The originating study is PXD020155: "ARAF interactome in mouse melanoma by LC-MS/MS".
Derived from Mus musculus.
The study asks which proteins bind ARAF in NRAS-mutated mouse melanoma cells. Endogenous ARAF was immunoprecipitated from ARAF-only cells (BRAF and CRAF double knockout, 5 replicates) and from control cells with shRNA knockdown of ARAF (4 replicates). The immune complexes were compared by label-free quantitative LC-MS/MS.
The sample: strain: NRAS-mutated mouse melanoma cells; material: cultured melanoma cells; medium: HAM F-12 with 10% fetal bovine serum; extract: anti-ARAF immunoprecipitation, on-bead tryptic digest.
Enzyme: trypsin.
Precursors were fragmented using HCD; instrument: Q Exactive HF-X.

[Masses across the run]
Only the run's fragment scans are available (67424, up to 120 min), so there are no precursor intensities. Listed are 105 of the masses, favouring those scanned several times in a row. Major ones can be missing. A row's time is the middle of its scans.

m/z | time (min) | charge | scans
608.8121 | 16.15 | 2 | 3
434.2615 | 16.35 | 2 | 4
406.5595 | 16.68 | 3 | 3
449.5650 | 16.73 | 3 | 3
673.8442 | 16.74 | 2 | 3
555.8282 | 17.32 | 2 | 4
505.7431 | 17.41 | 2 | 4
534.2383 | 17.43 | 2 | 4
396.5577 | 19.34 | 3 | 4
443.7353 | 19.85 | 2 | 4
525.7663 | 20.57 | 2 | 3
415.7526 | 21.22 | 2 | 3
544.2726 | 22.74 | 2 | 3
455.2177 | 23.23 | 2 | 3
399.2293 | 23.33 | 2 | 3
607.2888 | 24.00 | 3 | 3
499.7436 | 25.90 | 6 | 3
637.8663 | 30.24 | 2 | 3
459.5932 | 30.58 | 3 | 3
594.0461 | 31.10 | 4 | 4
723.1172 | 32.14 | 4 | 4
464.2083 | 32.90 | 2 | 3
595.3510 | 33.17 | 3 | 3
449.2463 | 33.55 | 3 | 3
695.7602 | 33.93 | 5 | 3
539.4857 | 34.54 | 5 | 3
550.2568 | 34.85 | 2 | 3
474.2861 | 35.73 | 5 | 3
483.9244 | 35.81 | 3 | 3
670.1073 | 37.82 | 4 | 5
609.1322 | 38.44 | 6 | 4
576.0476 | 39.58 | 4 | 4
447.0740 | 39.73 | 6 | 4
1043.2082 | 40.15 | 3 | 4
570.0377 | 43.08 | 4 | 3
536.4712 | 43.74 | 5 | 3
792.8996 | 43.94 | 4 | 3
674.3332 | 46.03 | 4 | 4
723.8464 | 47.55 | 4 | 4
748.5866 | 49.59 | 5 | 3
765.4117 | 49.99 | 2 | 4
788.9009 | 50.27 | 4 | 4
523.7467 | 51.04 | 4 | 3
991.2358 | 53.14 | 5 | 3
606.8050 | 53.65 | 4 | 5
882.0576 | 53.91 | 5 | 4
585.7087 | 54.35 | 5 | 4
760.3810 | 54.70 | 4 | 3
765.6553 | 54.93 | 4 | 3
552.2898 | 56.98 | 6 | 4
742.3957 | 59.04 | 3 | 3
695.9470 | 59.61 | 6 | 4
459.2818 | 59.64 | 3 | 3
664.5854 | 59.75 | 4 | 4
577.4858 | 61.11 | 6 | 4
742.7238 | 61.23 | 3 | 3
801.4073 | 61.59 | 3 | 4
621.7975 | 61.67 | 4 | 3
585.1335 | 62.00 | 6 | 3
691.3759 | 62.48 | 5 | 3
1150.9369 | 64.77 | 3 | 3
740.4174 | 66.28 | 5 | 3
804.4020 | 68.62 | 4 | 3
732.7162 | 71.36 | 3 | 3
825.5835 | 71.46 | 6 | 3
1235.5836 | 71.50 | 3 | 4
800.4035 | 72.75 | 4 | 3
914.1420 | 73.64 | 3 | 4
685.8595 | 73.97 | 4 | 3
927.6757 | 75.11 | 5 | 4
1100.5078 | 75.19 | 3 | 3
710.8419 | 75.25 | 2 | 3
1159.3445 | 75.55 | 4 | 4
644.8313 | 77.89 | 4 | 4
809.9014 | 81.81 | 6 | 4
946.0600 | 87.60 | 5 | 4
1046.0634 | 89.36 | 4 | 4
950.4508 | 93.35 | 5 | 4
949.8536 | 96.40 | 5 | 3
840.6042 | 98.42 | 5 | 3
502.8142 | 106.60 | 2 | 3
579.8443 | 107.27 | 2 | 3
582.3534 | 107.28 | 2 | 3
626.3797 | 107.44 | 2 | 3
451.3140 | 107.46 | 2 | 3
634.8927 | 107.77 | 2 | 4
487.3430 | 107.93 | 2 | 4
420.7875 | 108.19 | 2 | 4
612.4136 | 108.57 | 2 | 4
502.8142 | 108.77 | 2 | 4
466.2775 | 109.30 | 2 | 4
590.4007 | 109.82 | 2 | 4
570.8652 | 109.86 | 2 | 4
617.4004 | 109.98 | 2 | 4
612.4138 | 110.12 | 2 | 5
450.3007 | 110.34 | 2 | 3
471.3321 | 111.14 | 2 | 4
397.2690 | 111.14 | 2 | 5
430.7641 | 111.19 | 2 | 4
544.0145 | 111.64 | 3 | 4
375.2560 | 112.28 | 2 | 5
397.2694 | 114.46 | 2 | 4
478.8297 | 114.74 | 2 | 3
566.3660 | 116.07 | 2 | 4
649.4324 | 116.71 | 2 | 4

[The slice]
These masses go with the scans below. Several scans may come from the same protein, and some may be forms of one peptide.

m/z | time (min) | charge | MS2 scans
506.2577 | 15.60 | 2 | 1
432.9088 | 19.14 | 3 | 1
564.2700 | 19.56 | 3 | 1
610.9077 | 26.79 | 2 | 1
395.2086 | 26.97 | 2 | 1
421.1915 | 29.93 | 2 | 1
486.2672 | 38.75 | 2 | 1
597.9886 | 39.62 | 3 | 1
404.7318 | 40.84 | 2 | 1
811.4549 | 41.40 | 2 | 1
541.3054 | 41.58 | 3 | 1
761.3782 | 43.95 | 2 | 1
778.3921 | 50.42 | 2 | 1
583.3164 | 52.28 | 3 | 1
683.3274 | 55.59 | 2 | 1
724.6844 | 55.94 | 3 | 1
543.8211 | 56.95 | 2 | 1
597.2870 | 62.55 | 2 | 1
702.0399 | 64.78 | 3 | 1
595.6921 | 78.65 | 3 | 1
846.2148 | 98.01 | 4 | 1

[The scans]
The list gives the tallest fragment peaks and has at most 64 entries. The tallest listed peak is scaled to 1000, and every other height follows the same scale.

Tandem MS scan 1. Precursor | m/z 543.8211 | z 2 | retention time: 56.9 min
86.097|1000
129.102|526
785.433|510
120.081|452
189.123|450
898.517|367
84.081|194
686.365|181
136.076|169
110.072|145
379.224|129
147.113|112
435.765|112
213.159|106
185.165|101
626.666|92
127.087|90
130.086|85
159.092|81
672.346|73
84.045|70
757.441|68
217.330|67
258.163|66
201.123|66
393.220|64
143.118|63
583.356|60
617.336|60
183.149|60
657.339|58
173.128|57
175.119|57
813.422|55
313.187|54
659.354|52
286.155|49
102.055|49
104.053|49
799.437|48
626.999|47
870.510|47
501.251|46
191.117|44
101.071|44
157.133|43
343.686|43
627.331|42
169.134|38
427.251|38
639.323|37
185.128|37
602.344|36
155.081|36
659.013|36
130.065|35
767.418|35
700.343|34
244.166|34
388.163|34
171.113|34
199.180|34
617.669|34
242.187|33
Rank 1: IKGVGGACVLVA [0.90]
What each peak is:
- 189.12: y2
- 242.19: b2
- 583.36: b7
- 686.37: b8
- 343.69: b8^2
- 785.43: b9
- 393.22: b9^2
- 898.52: b10
- 171.11: y2-H2O
- 767.42: b9-H2O
- 757.44: a9
- 84.08: imm. K-NH3
- 86.10: imm. L/I

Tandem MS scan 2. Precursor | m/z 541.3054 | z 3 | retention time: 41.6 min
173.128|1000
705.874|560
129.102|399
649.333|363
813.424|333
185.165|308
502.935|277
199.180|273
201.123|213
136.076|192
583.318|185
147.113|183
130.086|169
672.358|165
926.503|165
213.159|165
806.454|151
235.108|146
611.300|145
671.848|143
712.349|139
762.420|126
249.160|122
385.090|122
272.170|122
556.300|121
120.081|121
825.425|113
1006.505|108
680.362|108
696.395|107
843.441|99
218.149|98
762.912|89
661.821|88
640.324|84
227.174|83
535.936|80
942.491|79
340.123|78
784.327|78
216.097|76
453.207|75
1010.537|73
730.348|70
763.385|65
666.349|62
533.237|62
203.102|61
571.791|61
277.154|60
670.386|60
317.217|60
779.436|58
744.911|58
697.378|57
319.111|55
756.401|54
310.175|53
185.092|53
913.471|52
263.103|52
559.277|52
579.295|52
Rank 1: ILQNNLLGSQGTHVK [0.90]
What each peak is:
- 147.11: y1
- 756.40: y7
- 813.42: y8
- 926.50: y9
- 227.17: b2
- 583.32: b5
- 696.40: b6
- 129.10: y1-H2O
- 130.09: y1-NH3
- 680.36: b13-NH3^2
- 199.18: a2

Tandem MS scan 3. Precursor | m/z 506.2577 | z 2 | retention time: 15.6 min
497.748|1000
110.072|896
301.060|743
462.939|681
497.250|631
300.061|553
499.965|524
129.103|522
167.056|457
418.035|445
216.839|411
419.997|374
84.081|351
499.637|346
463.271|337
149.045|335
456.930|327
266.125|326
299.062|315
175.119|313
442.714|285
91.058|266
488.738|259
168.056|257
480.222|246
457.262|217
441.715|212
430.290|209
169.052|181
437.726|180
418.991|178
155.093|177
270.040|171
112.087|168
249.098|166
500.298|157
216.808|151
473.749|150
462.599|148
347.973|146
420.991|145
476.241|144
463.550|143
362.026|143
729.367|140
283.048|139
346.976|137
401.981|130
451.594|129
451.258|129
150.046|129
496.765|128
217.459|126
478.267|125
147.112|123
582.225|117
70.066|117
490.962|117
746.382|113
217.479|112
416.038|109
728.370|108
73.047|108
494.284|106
Rank 1: HQSNDRVR [0.85]
What each peak is:
- 175.12: y1
- 430.29: y3
- 746.38: y6
- 437.73: y7^2
- 266.13: b2
- 582.23: b5
- 728.37: y6-H2O
- 729.37: y6-NH3
- 249.10: b2-NH3
- 497.25: parent-H2O^2
- 497.75: parent-NH3^2
- 110.07: imm. H
- 112.09: imm. R-NH3

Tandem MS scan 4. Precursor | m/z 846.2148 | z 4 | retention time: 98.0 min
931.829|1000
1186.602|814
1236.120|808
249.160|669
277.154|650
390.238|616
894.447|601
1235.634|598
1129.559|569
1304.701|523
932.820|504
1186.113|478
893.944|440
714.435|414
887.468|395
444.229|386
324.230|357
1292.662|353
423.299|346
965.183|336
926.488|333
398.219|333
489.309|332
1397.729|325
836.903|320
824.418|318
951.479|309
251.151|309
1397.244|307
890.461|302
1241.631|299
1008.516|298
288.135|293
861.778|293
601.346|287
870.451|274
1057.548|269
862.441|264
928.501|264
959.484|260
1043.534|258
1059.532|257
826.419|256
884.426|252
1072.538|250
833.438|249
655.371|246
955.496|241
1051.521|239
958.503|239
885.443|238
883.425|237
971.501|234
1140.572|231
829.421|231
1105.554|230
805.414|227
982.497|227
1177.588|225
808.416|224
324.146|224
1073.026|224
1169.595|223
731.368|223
Rank 1: YILVVPLIVINELDGLAKGQETDHRAGGYAR isolated at M+1 [0.90]
What each peak is:
- 887.47: y8
- 444.23: y8^2
- 893.94: y17^2
- 951.48: y18^2
- 1072.54: y20^2
- 1129.56: y21^2
- 1186.11: y22^2
- 1235.63: y23^2
- 861.78: y24^3
- 1397.24: y26^2
- 931.83: y26^3
- 277.15: b2
- 390.24: b3
- 489.31: b4
- 885.44: y17-NH3^2
- 1177.59: y22-NH3^2
- 249.16: a2
- 324.23: internal PLI
- 423.30: internal VPLI
- 894.45: y17^2 13C

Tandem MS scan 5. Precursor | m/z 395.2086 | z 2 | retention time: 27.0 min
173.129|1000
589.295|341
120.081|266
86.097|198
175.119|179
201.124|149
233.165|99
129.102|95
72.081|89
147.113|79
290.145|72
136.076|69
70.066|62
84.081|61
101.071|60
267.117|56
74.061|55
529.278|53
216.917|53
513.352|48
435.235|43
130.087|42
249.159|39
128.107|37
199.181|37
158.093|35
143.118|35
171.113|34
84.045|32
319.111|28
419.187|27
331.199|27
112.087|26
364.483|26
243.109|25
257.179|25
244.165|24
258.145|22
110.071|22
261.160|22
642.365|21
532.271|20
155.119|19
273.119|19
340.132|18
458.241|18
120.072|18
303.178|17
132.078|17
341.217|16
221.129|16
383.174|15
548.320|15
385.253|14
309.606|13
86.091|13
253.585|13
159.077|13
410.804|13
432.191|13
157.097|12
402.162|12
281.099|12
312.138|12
Rank 1: TVGLEDR [0.95]
What each peak is:
- 175.12: y1
- 290.15: y2
- 419.19: y3
- 532.27: y4
- 589.30: y5
- 201.12: b2
- 258.15: b3
- 158.09: y1-NH3
- 273.12: y2-NH3
- 402.16: y3-NH3
- 74.06: a1
- 173.13: a2
- 129.10: internal VG-CO
- 143.12: internal GL-CO
- 157.10: internal VG
- 171.11: internal GL
- 72.08: imm. V
- 84.05: imm. E-H2O
- 86.10: imm. L/I
- 112.09: imm. R-NH3

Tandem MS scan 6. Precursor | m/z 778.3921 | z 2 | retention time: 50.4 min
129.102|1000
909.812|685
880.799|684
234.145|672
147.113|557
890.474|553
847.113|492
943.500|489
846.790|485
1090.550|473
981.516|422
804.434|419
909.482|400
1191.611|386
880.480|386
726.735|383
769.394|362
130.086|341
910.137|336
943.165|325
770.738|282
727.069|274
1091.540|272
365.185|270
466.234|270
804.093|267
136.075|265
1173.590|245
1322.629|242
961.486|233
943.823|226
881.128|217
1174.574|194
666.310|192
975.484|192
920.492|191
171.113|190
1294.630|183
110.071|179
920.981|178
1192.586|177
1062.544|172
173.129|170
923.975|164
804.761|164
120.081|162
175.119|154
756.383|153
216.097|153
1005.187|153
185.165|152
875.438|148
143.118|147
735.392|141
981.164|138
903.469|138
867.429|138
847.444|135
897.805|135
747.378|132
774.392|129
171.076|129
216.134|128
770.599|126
Rank 1: SALRVTFDAETMSK [0.90]
What each peak is:
- 147.11: y1
- 234.15: y2
- 365.19: y3
- 466.23: y4
- 666.31: y6
- 890.47: b8
- 1090.55: b10
- 1191.61: b11
- 1322.63: b12
- 129.10: y1-H2O
- 130.09: y1-NH3
- 216.13: y2-H2O
- 943.50: b9-H2O
- 1173.59: b11-H2O
- 1174.57: b11-NH3
- 769.39: parent-H2O^2
- 120.08: imm. F

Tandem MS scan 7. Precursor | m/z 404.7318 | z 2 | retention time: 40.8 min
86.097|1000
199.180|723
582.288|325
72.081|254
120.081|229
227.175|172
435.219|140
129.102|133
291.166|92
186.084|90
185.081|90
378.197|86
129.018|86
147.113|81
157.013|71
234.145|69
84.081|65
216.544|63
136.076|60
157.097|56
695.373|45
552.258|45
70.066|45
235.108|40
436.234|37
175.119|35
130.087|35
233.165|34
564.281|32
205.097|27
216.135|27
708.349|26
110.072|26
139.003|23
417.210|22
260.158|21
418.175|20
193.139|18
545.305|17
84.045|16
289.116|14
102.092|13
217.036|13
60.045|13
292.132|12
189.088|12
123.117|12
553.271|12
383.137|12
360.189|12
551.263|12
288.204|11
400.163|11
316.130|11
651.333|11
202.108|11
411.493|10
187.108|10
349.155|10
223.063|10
Rank 1: LLFGSGSK [0.99]
What each peak is:
- 147.11: y1
- 234.15: y2
- 291.17: y3
- 378.20: y4
- 435.22: y5
- 582.29: y6
- 695.37: y7
- 227.18: b2
- 129.10: y1-H2O
- 130.09: y1-NH3
- 216.14: y2-H2O
- 360.19: y4-H2O
- 417.21: y5-H2O
- 564.28: y6-H2O
- 199.18: a2
- 205.10: internal FG
- 289.12: internal GSGS
- 292.13: internal FGS
- 60.05: imm. S
- 84.08: imm. K-NH3
- 86.10: imm. L/I
- 120.08: imm. F

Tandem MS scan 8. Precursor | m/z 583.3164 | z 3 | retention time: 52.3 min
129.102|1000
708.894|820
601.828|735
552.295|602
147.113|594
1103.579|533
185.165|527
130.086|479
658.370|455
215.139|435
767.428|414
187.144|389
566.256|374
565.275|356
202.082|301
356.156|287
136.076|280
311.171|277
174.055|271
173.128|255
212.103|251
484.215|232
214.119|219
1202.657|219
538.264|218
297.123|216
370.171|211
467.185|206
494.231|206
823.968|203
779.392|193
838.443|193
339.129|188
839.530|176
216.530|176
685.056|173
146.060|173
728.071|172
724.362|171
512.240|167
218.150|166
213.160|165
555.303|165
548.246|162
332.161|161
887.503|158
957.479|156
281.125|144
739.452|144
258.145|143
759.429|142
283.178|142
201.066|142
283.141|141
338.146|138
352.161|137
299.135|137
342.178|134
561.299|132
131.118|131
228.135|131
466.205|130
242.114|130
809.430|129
Rank 1: LW[+31.9898]TLVSEQTRVNAAK [0.90]
What each peak is:
- 147.11: y1
- 218.15: y2
- 887.50: y8
- 1103.58: y10
- 552.30: y10^2
- 1202.66: y11
- 601.83: y11^2
- 658.37: y12^2
- 708.89: y13^2
- 332.16: b2
- 129.10: y1-H2O
- 130.09: y1-NH3

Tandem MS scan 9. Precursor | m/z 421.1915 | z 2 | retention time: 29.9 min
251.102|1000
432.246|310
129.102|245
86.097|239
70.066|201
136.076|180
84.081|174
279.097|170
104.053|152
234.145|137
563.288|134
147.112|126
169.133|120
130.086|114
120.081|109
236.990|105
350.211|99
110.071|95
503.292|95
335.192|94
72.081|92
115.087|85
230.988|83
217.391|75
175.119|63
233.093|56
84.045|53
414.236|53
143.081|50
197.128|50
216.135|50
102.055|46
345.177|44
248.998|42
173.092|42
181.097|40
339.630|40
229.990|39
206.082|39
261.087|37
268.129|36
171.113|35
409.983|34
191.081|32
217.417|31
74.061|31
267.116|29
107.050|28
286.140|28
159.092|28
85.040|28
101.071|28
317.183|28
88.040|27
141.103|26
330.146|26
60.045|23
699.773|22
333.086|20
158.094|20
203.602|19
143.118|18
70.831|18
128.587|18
Rank 1: DYMPTSK [0.99]
What each peak is:
- 147.11: y1
- 234.15: y2
- 335.19: y3
- 432.25: y4
- 563.29: y5
- 279.10: b2
- 129.10: y1-H2O
- 130.09: y1-NH3
- 216.14: y2-H2O
- 317.18: y3-H2O
- 414.24: y4-H2O
- 261.09: b2-H2O
- 88.04: a1
- 251.10: a2
- 268.13: internal PTS-H2O
- 286.14: internal PTS
- 330.15: internal MPT
- 60.05: imm. S
- 70.07: imm. P
- 74.06: imm. T
- 84.08: imm. K-NH3
- 104.05: imm. M
- 136.08: imm. Y

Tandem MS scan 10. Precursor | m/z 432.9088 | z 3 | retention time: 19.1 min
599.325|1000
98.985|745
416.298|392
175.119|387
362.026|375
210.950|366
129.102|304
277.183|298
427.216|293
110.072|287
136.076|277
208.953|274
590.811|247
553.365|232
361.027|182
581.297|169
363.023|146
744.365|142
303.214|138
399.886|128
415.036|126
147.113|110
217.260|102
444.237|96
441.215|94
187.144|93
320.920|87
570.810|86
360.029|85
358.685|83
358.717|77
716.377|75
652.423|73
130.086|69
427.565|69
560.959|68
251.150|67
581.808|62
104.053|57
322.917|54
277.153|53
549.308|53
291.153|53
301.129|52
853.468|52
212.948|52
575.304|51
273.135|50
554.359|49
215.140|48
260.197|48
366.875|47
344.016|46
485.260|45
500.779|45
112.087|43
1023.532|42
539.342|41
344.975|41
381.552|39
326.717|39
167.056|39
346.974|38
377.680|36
Rank 1: VGMRHYHLKR [0.99]
What each peak is:
- 175.12: y1
- 303.21: y2
- 416.30: y3
- 553.37: y4
- 277.18: y4^2
- 358.72: y5^2
- 853.47: y6
- 570.81: y8^2
- 599.33: y9^2
- 399.89: y9^3
- 444.24: b4
- 581.30: b5
- 291.15: b5^2
- 744.37: b6
- 441.22: b7^2
- 590.81: y9-NH3^2
- 427.22: b4-NH3
- 129.10: a2
- 251.15: internal HL
- 273.14: internal HY-CO
- 301.13: internal HY
- 104.05: imm. M
- 110.07: imm. H
- 112.09: imm. R-NH3
- 136.08: imm. Y

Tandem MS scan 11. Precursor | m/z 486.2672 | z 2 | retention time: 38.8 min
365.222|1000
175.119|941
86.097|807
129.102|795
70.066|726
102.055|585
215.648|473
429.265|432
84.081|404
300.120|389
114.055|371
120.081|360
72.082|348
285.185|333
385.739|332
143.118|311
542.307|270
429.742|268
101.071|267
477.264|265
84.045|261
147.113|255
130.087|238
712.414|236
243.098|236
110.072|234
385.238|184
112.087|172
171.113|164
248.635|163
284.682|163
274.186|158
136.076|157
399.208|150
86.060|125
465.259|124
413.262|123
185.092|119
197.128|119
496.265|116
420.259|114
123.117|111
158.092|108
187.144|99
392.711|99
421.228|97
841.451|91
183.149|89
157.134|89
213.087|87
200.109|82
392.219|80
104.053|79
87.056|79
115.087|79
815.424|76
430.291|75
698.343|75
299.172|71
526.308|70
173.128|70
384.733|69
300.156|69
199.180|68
Rank 1: [+42.0106]-AEGLERVR [0.99]
What each peak is:
- 175.12: y1
- 274.19: y2
- 430.29: y3
- 365.22: y6^2
- 429.74: y7^2
- 114.06: b1
- 243.10: b2
- 300.12: b3
- 698.34: b6
- 399.21: b7^2
- 158.09: y1-NH3
- 413.26: y3-NH3
- 542.31: y4-NH3
- 712.41: y6-NH3
- 841.45: y7-NH3
- 421.23: y7-NH3^2
- 86.06: a1
- 477.26: parent-H2O^2
- 143.12: internal GL-CO
- 171.11: internal GL
- 300.16: internal EGL
- 72.08: imm. V
- 84.05: imm. E-H2O
- 86.10: imm. L/I
- 102.06: imm. E
- 112.09: imm. R-NH3

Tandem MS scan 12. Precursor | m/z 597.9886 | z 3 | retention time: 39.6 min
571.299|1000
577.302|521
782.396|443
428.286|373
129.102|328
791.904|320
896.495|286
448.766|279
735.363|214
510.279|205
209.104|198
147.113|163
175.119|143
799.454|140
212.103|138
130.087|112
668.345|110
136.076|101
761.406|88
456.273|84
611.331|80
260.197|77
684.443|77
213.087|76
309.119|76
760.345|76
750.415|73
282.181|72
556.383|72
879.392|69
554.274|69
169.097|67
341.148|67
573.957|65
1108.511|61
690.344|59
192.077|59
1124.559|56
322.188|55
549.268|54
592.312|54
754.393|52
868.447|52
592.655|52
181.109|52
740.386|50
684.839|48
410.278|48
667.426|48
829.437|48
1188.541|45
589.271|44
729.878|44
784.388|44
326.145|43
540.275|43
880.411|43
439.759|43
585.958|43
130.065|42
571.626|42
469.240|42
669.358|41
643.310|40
Rank 1: RLWDPNNPDQKPALK [0.99]
What each peak is:
- 147.11: y1
- 260.20: y2
- 428.29: y4
- 556.38: y5
- 684.44: y6
- 799.45: y7
- 448.77: y8^2
- 611.33: y11^2
- 456.27: b3
- 571.30: b4
- 668.35: b5
- 782.40: b6
- 1108.51: b9
- 129.10: y1-H2O
- 130.09: y1-NH3
- 410.28: y4-H2O
- 667.43: y6-NH3
- 439.76: y8-H2O^2
- 554.27: b4-NH3
- 592.31: parent-NH3^3
- 169.10: internal PA
- 212.10: internal PN
- 213.09: internal DP
- 282.18: internal PAL
- 326.15: internal PNN
- 341.15: internal PDQ
- 469.24: internal PDQK

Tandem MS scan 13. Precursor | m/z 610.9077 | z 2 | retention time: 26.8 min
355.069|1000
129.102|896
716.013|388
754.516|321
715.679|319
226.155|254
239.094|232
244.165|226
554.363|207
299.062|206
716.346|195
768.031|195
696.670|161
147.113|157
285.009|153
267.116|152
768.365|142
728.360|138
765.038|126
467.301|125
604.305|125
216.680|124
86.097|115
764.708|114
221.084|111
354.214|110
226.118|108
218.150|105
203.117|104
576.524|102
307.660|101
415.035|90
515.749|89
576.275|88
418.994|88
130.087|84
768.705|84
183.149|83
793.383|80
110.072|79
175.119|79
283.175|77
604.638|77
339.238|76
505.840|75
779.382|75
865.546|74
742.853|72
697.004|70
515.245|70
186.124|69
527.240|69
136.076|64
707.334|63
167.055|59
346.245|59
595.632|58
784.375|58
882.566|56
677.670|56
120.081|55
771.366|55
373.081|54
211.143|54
Rank 1: LPKQPVIVKAK [0.99]
What each peak is:
- 147.11: y1
- 218.15: y2
- 346.25: y3
- 754.52: y7
- 882.57: y8
- 505.84: y9^2
- 554.36: y10^2
- 211.14: b2
- 339.24: b3
- 467.30: b4
- 129.10: y1-H2O
- 130.09: y1-NH3
- 865.55: y8-NH3
- 183.15: a2
- 86.10: imm. L/I

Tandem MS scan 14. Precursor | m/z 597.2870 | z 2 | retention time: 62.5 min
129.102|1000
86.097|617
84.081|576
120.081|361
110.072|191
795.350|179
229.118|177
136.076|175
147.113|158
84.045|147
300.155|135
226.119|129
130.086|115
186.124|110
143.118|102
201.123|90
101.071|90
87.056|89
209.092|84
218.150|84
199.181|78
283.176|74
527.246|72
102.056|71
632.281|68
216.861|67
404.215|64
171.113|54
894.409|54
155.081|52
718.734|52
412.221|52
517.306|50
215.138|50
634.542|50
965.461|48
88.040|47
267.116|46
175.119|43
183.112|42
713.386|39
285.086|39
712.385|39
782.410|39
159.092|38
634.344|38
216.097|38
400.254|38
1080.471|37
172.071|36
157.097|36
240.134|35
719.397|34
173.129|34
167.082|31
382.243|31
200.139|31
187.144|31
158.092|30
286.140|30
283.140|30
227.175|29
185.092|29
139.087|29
Rank 1: LDAVYYYMR [0.99]
What each peak is:
- 175.12: y1
- 632.28: y4
- 795.35: y5
- 894.41: y6
- 965.46: y7
- 1080.47: y8
- 229.12: b2
- 300.16: b3
- 158.09: y1-NH3
- 201.12: a2
- 286.14: internal DAV
- 86.10: imm. L/I
- 88.04: imm. D
- 136.08: imm. Y

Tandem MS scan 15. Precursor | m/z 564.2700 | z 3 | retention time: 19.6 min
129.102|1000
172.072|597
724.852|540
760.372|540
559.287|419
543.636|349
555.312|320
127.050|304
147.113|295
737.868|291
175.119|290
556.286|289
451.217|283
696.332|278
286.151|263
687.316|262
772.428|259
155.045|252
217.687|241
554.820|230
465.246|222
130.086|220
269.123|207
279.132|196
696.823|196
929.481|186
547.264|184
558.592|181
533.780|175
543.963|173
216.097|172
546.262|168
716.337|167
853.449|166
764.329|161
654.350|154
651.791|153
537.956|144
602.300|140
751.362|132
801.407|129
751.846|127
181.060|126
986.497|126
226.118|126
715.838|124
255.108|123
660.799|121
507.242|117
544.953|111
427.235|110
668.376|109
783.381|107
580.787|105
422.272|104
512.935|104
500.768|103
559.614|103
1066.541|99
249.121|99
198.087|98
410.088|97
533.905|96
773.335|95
Rank 1: GNAGGMHHHRINFDK [0.99]
What each peak is:
- 147.11: y1
- 929.48: y7
- 465.25: y7^2
- 1066.54: y8
- 533.78: y8^2
- 602.30: y9^2
- 696.33: y11^2
- 724.85: y12^2
- 760.37: y13^2
- 172.07: b2
- 129.10: y1-H2O
- 130.09: y1-NH3
- 715.84: y12-H2O^2
- 716.34: y12-NH3^2
- 751.36: y13-H2O^2
- 751.85: y13-NH3^2
- 155.05: b2-NH3
- 764.33: b14-NH3^2
- 558.59: parent-NH3^3

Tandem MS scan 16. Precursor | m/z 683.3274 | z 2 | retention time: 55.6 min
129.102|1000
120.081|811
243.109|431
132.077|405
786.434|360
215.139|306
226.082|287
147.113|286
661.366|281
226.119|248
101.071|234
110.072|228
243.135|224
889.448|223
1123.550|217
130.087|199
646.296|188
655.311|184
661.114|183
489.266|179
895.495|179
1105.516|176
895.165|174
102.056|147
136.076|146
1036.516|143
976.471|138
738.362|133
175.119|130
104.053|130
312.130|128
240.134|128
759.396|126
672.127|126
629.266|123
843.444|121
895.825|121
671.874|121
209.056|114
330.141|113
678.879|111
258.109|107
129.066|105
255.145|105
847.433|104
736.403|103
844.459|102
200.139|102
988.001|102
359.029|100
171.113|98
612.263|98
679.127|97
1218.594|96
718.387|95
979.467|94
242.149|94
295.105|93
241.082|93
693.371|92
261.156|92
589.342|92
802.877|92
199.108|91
Rank 1: NQSFCPTVNLDK [0.99]
What each peak is:
- 147.11: y1
- 489.27: y4
- 786.43: y7
- 889.45: y8
- 1036.52: y9
- 1123.55: y10
- 243.11: b2
- 330.14: b3
- 129.10: y1-H2O
- 130.09: y1-NH3
- 226.08: b2-NH3
- 312.13: b3-H2O
- 101.07: imm. Q
- 120.08: imm. F

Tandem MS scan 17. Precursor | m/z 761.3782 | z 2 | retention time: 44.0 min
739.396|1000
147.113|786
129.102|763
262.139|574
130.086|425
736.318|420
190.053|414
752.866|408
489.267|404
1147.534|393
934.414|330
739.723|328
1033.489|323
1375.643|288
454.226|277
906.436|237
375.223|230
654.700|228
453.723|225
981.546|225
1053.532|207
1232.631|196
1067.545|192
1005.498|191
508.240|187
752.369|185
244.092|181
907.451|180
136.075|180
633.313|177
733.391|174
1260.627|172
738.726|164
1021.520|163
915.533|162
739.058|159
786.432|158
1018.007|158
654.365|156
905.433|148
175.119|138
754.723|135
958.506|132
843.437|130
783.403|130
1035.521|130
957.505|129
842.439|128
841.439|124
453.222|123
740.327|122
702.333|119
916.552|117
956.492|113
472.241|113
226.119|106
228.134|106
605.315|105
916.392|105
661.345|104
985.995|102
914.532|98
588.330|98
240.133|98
Against scan 16, this peptide measures about 156.10 Da heavier. Recurring here: that scan's y1, y4 and y7.
Rank 1: RNQSFCPTVNLDK [0.99]
What each peak is:
- 147.11: y1
- 262.14: y2
- 375.22: y3
- 489.27: y4
- 588.33: y5
- 786.43: y7
- 633.31: b5
- 736.32: b6
- 934.41: b8
- 1033.49: b9
- 1147.53: b10
- 1260.63: b11
- 1375.64: b12
- 129.10: y1-H2O
- 130.09: y1-NH3
- 472.24: y4-NH3
- 508.24: b9-H2O^2
- 605.32: a5
- 1005.50: a9
- 752.37: parent-H2O^2
- 752.87: parent-NH3^2

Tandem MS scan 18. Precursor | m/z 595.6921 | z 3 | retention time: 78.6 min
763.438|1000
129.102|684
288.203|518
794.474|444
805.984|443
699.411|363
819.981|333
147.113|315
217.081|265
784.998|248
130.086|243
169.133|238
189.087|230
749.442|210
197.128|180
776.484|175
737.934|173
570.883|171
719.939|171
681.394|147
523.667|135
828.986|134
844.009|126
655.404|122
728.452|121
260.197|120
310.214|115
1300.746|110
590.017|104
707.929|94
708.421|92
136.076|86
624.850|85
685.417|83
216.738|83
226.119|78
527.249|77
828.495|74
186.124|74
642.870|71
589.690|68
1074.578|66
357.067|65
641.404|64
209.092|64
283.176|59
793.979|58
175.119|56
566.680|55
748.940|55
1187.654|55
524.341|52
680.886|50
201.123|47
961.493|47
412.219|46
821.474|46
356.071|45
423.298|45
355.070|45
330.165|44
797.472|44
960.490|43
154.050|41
Rank 1: SELSLDRLRTLLQLK [0.99]
What each peak is:
- 147.11: y1
- 260.20: y2
- 570.88: y9^2
- 728.45: y12^2
- 785.00: y13^2
- 523.67: y13^3
- 566.68: y14^3
- 217.08: b2
- 330.17: b3
- 642.87: b11^2
- 699.41: b12^2
- 763.44: b13^2
- 819.98: b14^2
- 129.10: y1-H2O
- 130.09: y1-NH3
- 719.94: y12-NH3^2
- 776.48: y13-NH3^2
- 189.09: a2
- 589.69: parent-H2O^3
- 590.02: parent-NH3^3
- 201.12: internal LS

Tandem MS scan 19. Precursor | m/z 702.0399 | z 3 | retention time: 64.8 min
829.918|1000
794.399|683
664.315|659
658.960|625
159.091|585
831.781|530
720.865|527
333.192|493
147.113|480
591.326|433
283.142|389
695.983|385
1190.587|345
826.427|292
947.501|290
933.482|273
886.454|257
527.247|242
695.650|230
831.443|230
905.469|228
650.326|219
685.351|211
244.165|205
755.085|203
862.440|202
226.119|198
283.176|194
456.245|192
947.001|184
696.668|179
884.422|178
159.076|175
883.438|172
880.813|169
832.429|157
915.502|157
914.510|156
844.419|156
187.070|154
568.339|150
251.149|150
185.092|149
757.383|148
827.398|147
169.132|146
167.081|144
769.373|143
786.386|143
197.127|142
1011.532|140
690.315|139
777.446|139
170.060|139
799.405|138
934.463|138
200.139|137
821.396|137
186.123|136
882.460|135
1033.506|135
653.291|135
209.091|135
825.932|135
Rank 1: RGYLTPSSAQEHLFAIWK [0.99]
What each peak is:
- 147.11: y1
- 333.19: y2
- 591.33: b5
- 862.44: b8
- 933.48: b9
- 1190.59: b11
- 664.32: b12^2
- 720.87: b13^2
- 794.40: b14^2
- 829.92: b15^2
- 886.45: b16^2
- 799.41: y14-NH3^2
- 821.40: b15-NH3^2
- 159.08: internal SA
- 167.08: internal PS-H2O
- 185.09: internal PS
- 251.15: internal HL
- 159.09: imm. W

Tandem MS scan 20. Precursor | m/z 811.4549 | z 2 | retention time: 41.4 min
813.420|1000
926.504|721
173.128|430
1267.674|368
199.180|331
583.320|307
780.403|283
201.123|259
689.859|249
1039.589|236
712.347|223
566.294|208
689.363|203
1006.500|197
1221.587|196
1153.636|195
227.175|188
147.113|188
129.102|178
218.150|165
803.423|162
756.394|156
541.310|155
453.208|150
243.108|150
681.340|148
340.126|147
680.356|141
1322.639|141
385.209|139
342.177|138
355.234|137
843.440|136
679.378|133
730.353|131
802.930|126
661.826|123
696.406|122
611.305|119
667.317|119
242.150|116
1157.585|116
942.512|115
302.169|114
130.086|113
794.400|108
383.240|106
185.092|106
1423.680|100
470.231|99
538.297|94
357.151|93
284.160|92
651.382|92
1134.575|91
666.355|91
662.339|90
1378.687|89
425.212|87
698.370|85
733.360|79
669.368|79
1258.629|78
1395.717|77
Same neutral mass as scan 2, in a different charge state and at about the same time. The peaks in common include that scan's b2, b5, b6, y1, y7, y8 and y9.
Rank 1: ILQNNLLGSQGTHVK [0.99]
What each peak is:
- 147.11: y1
- 383.24: y3
- 541.31: y5
- 669.37: y6
- 756.39: y7
- 813.42: y8
- 926.50: y9
- 1039.59: y10
- 1153.64: y11
- 1267.67: y12
- 698.37: y13^2
- 227.18: b2
- 355.23: b3
- 583.32: b5
- 696.41: b6
- 129.10: y1-H2O
- 130.09: y1-NH3
- 689.36: y13-H2O^2
- 689.86: y13-NH3^2
- 566.29: b5-NH3
- 679.38: b6-NH3
- 680.36: b13-NH3^2
- 199.18: a2
- 242.15: internal LQ
- 243.11: internal QN
- 342.18: internal NNL
- 357.15: internal QNN
Looks chimeric with: SLTTSQYLM[+15.9949]HEVAK, charge 2, m/z 812.41; its peaks: b2 201.12, y2 218.15, b3 302.17, y6 730.35, y7 843.44, y8 1006.50, y10 1221.59, y11 1322.64, y12 1423.68

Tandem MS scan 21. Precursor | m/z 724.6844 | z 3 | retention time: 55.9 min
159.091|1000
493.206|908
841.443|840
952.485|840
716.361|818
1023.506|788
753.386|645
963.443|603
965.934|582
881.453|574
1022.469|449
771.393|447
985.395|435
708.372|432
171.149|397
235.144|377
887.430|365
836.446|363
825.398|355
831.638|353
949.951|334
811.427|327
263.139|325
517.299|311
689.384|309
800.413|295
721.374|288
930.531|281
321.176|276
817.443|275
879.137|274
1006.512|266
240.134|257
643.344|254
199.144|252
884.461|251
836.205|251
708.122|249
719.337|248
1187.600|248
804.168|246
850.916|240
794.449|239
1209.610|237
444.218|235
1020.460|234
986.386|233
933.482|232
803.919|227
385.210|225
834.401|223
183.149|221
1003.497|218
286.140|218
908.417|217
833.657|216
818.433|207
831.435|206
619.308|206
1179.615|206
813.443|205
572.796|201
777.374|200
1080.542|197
Rank 1: KIDDFSQEWAAQAERSYK [0.99]
What each peak is:
- 753.39: y6
- 881.45: y7
- 952.49: y8
- 1023.51: y9
- 1209.61: y10
- 777.37: y13^2
- 850.92: y14^2
- 908.42: y15^2
- 965.93: y16^2
- 1022.47: y17^2
- 619.31: b5
- 834.40: b7
- 963.44: b8
- 1006.51: y9-NH3
- 444.22: internal AERS
- 159.09: imm. W

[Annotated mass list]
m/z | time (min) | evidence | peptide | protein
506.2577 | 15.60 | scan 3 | HQSNDRVR | Smg6
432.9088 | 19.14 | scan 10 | VGMRHYHLKR | Rpl27a
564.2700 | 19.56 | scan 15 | GNAGGMHHHRINFDK | Rpl27a
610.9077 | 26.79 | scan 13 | LPKQPVIVKAK | Rpl27a
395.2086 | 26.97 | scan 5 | TVGLEDR | Smg6
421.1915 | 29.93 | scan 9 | DYMPTSK | Smg6
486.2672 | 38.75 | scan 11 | [+42.0106]-AEGLERVR | Smg6
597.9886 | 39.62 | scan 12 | RLWDPNNPDQKPALK | Smg6
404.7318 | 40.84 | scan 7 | LLFGSGSK | Smg6
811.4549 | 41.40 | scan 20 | ILQNNLLGSQGTHVK | Polr1a
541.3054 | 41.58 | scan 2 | ILQNNLLGSQGTHVK | Polr1a
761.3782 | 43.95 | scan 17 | RNQSFCPTVNLDK | Rpl27a
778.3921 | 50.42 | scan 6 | SALRVTFDAETMSK | Smg6
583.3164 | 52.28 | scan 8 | LW[+31.9898]TLVSEQTRVNAAK | Rpl27a
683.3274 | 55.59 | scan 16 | NQSFCPTVNLDK | Rpl27a
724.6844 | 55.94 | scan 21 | KIDDFSQEWAAQAERSYK | Polr1a
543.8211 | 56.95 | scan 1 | IKGVGGACVLVA | Rpl27a
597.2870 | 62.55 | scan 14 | LDAVYYYMR | Smg6
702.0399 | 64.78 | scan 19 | RGYLTPSSAQEHLFAIWK | Polr1a
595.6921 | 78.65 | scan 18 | SELSLDRLRTLLQLK | Polr1a
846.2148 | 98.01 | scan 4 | YILVVPLIVINELDGLAKGQETDHRAGGYAR isolated at M+1 | Smg6

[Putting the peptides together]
- Scans 1, 8, 10, 13, 15, 16 and 17: 7 peptides of Large ribosomal subunit protein uL15 (Rpl27a, P14115). These scans cover residues 33-47, 56-92, 117-127 and 137-148 of its 148 residues.
- Scans 2, 18, 19, 20 and 21: 4 peptides of DNA-directed RNA polymerase I subunit RPA1 (Polr1a, O35134). These scans cover residues 168-182, 260-277, 1173-1190 and 1192-1206 of its 1717 residues.
- Scans 3, 4, 5, 6, 7, 9, 11, 12 and 14: 9 peptides of Telomerase-binding protein EST1A (Smg6, P61406). These scans cover residues 2-9, 123-129, 202-209, 347-360, 433-440, 453-467, 782-790, 1270-1300 and 1369-1375 of its 1418 residues.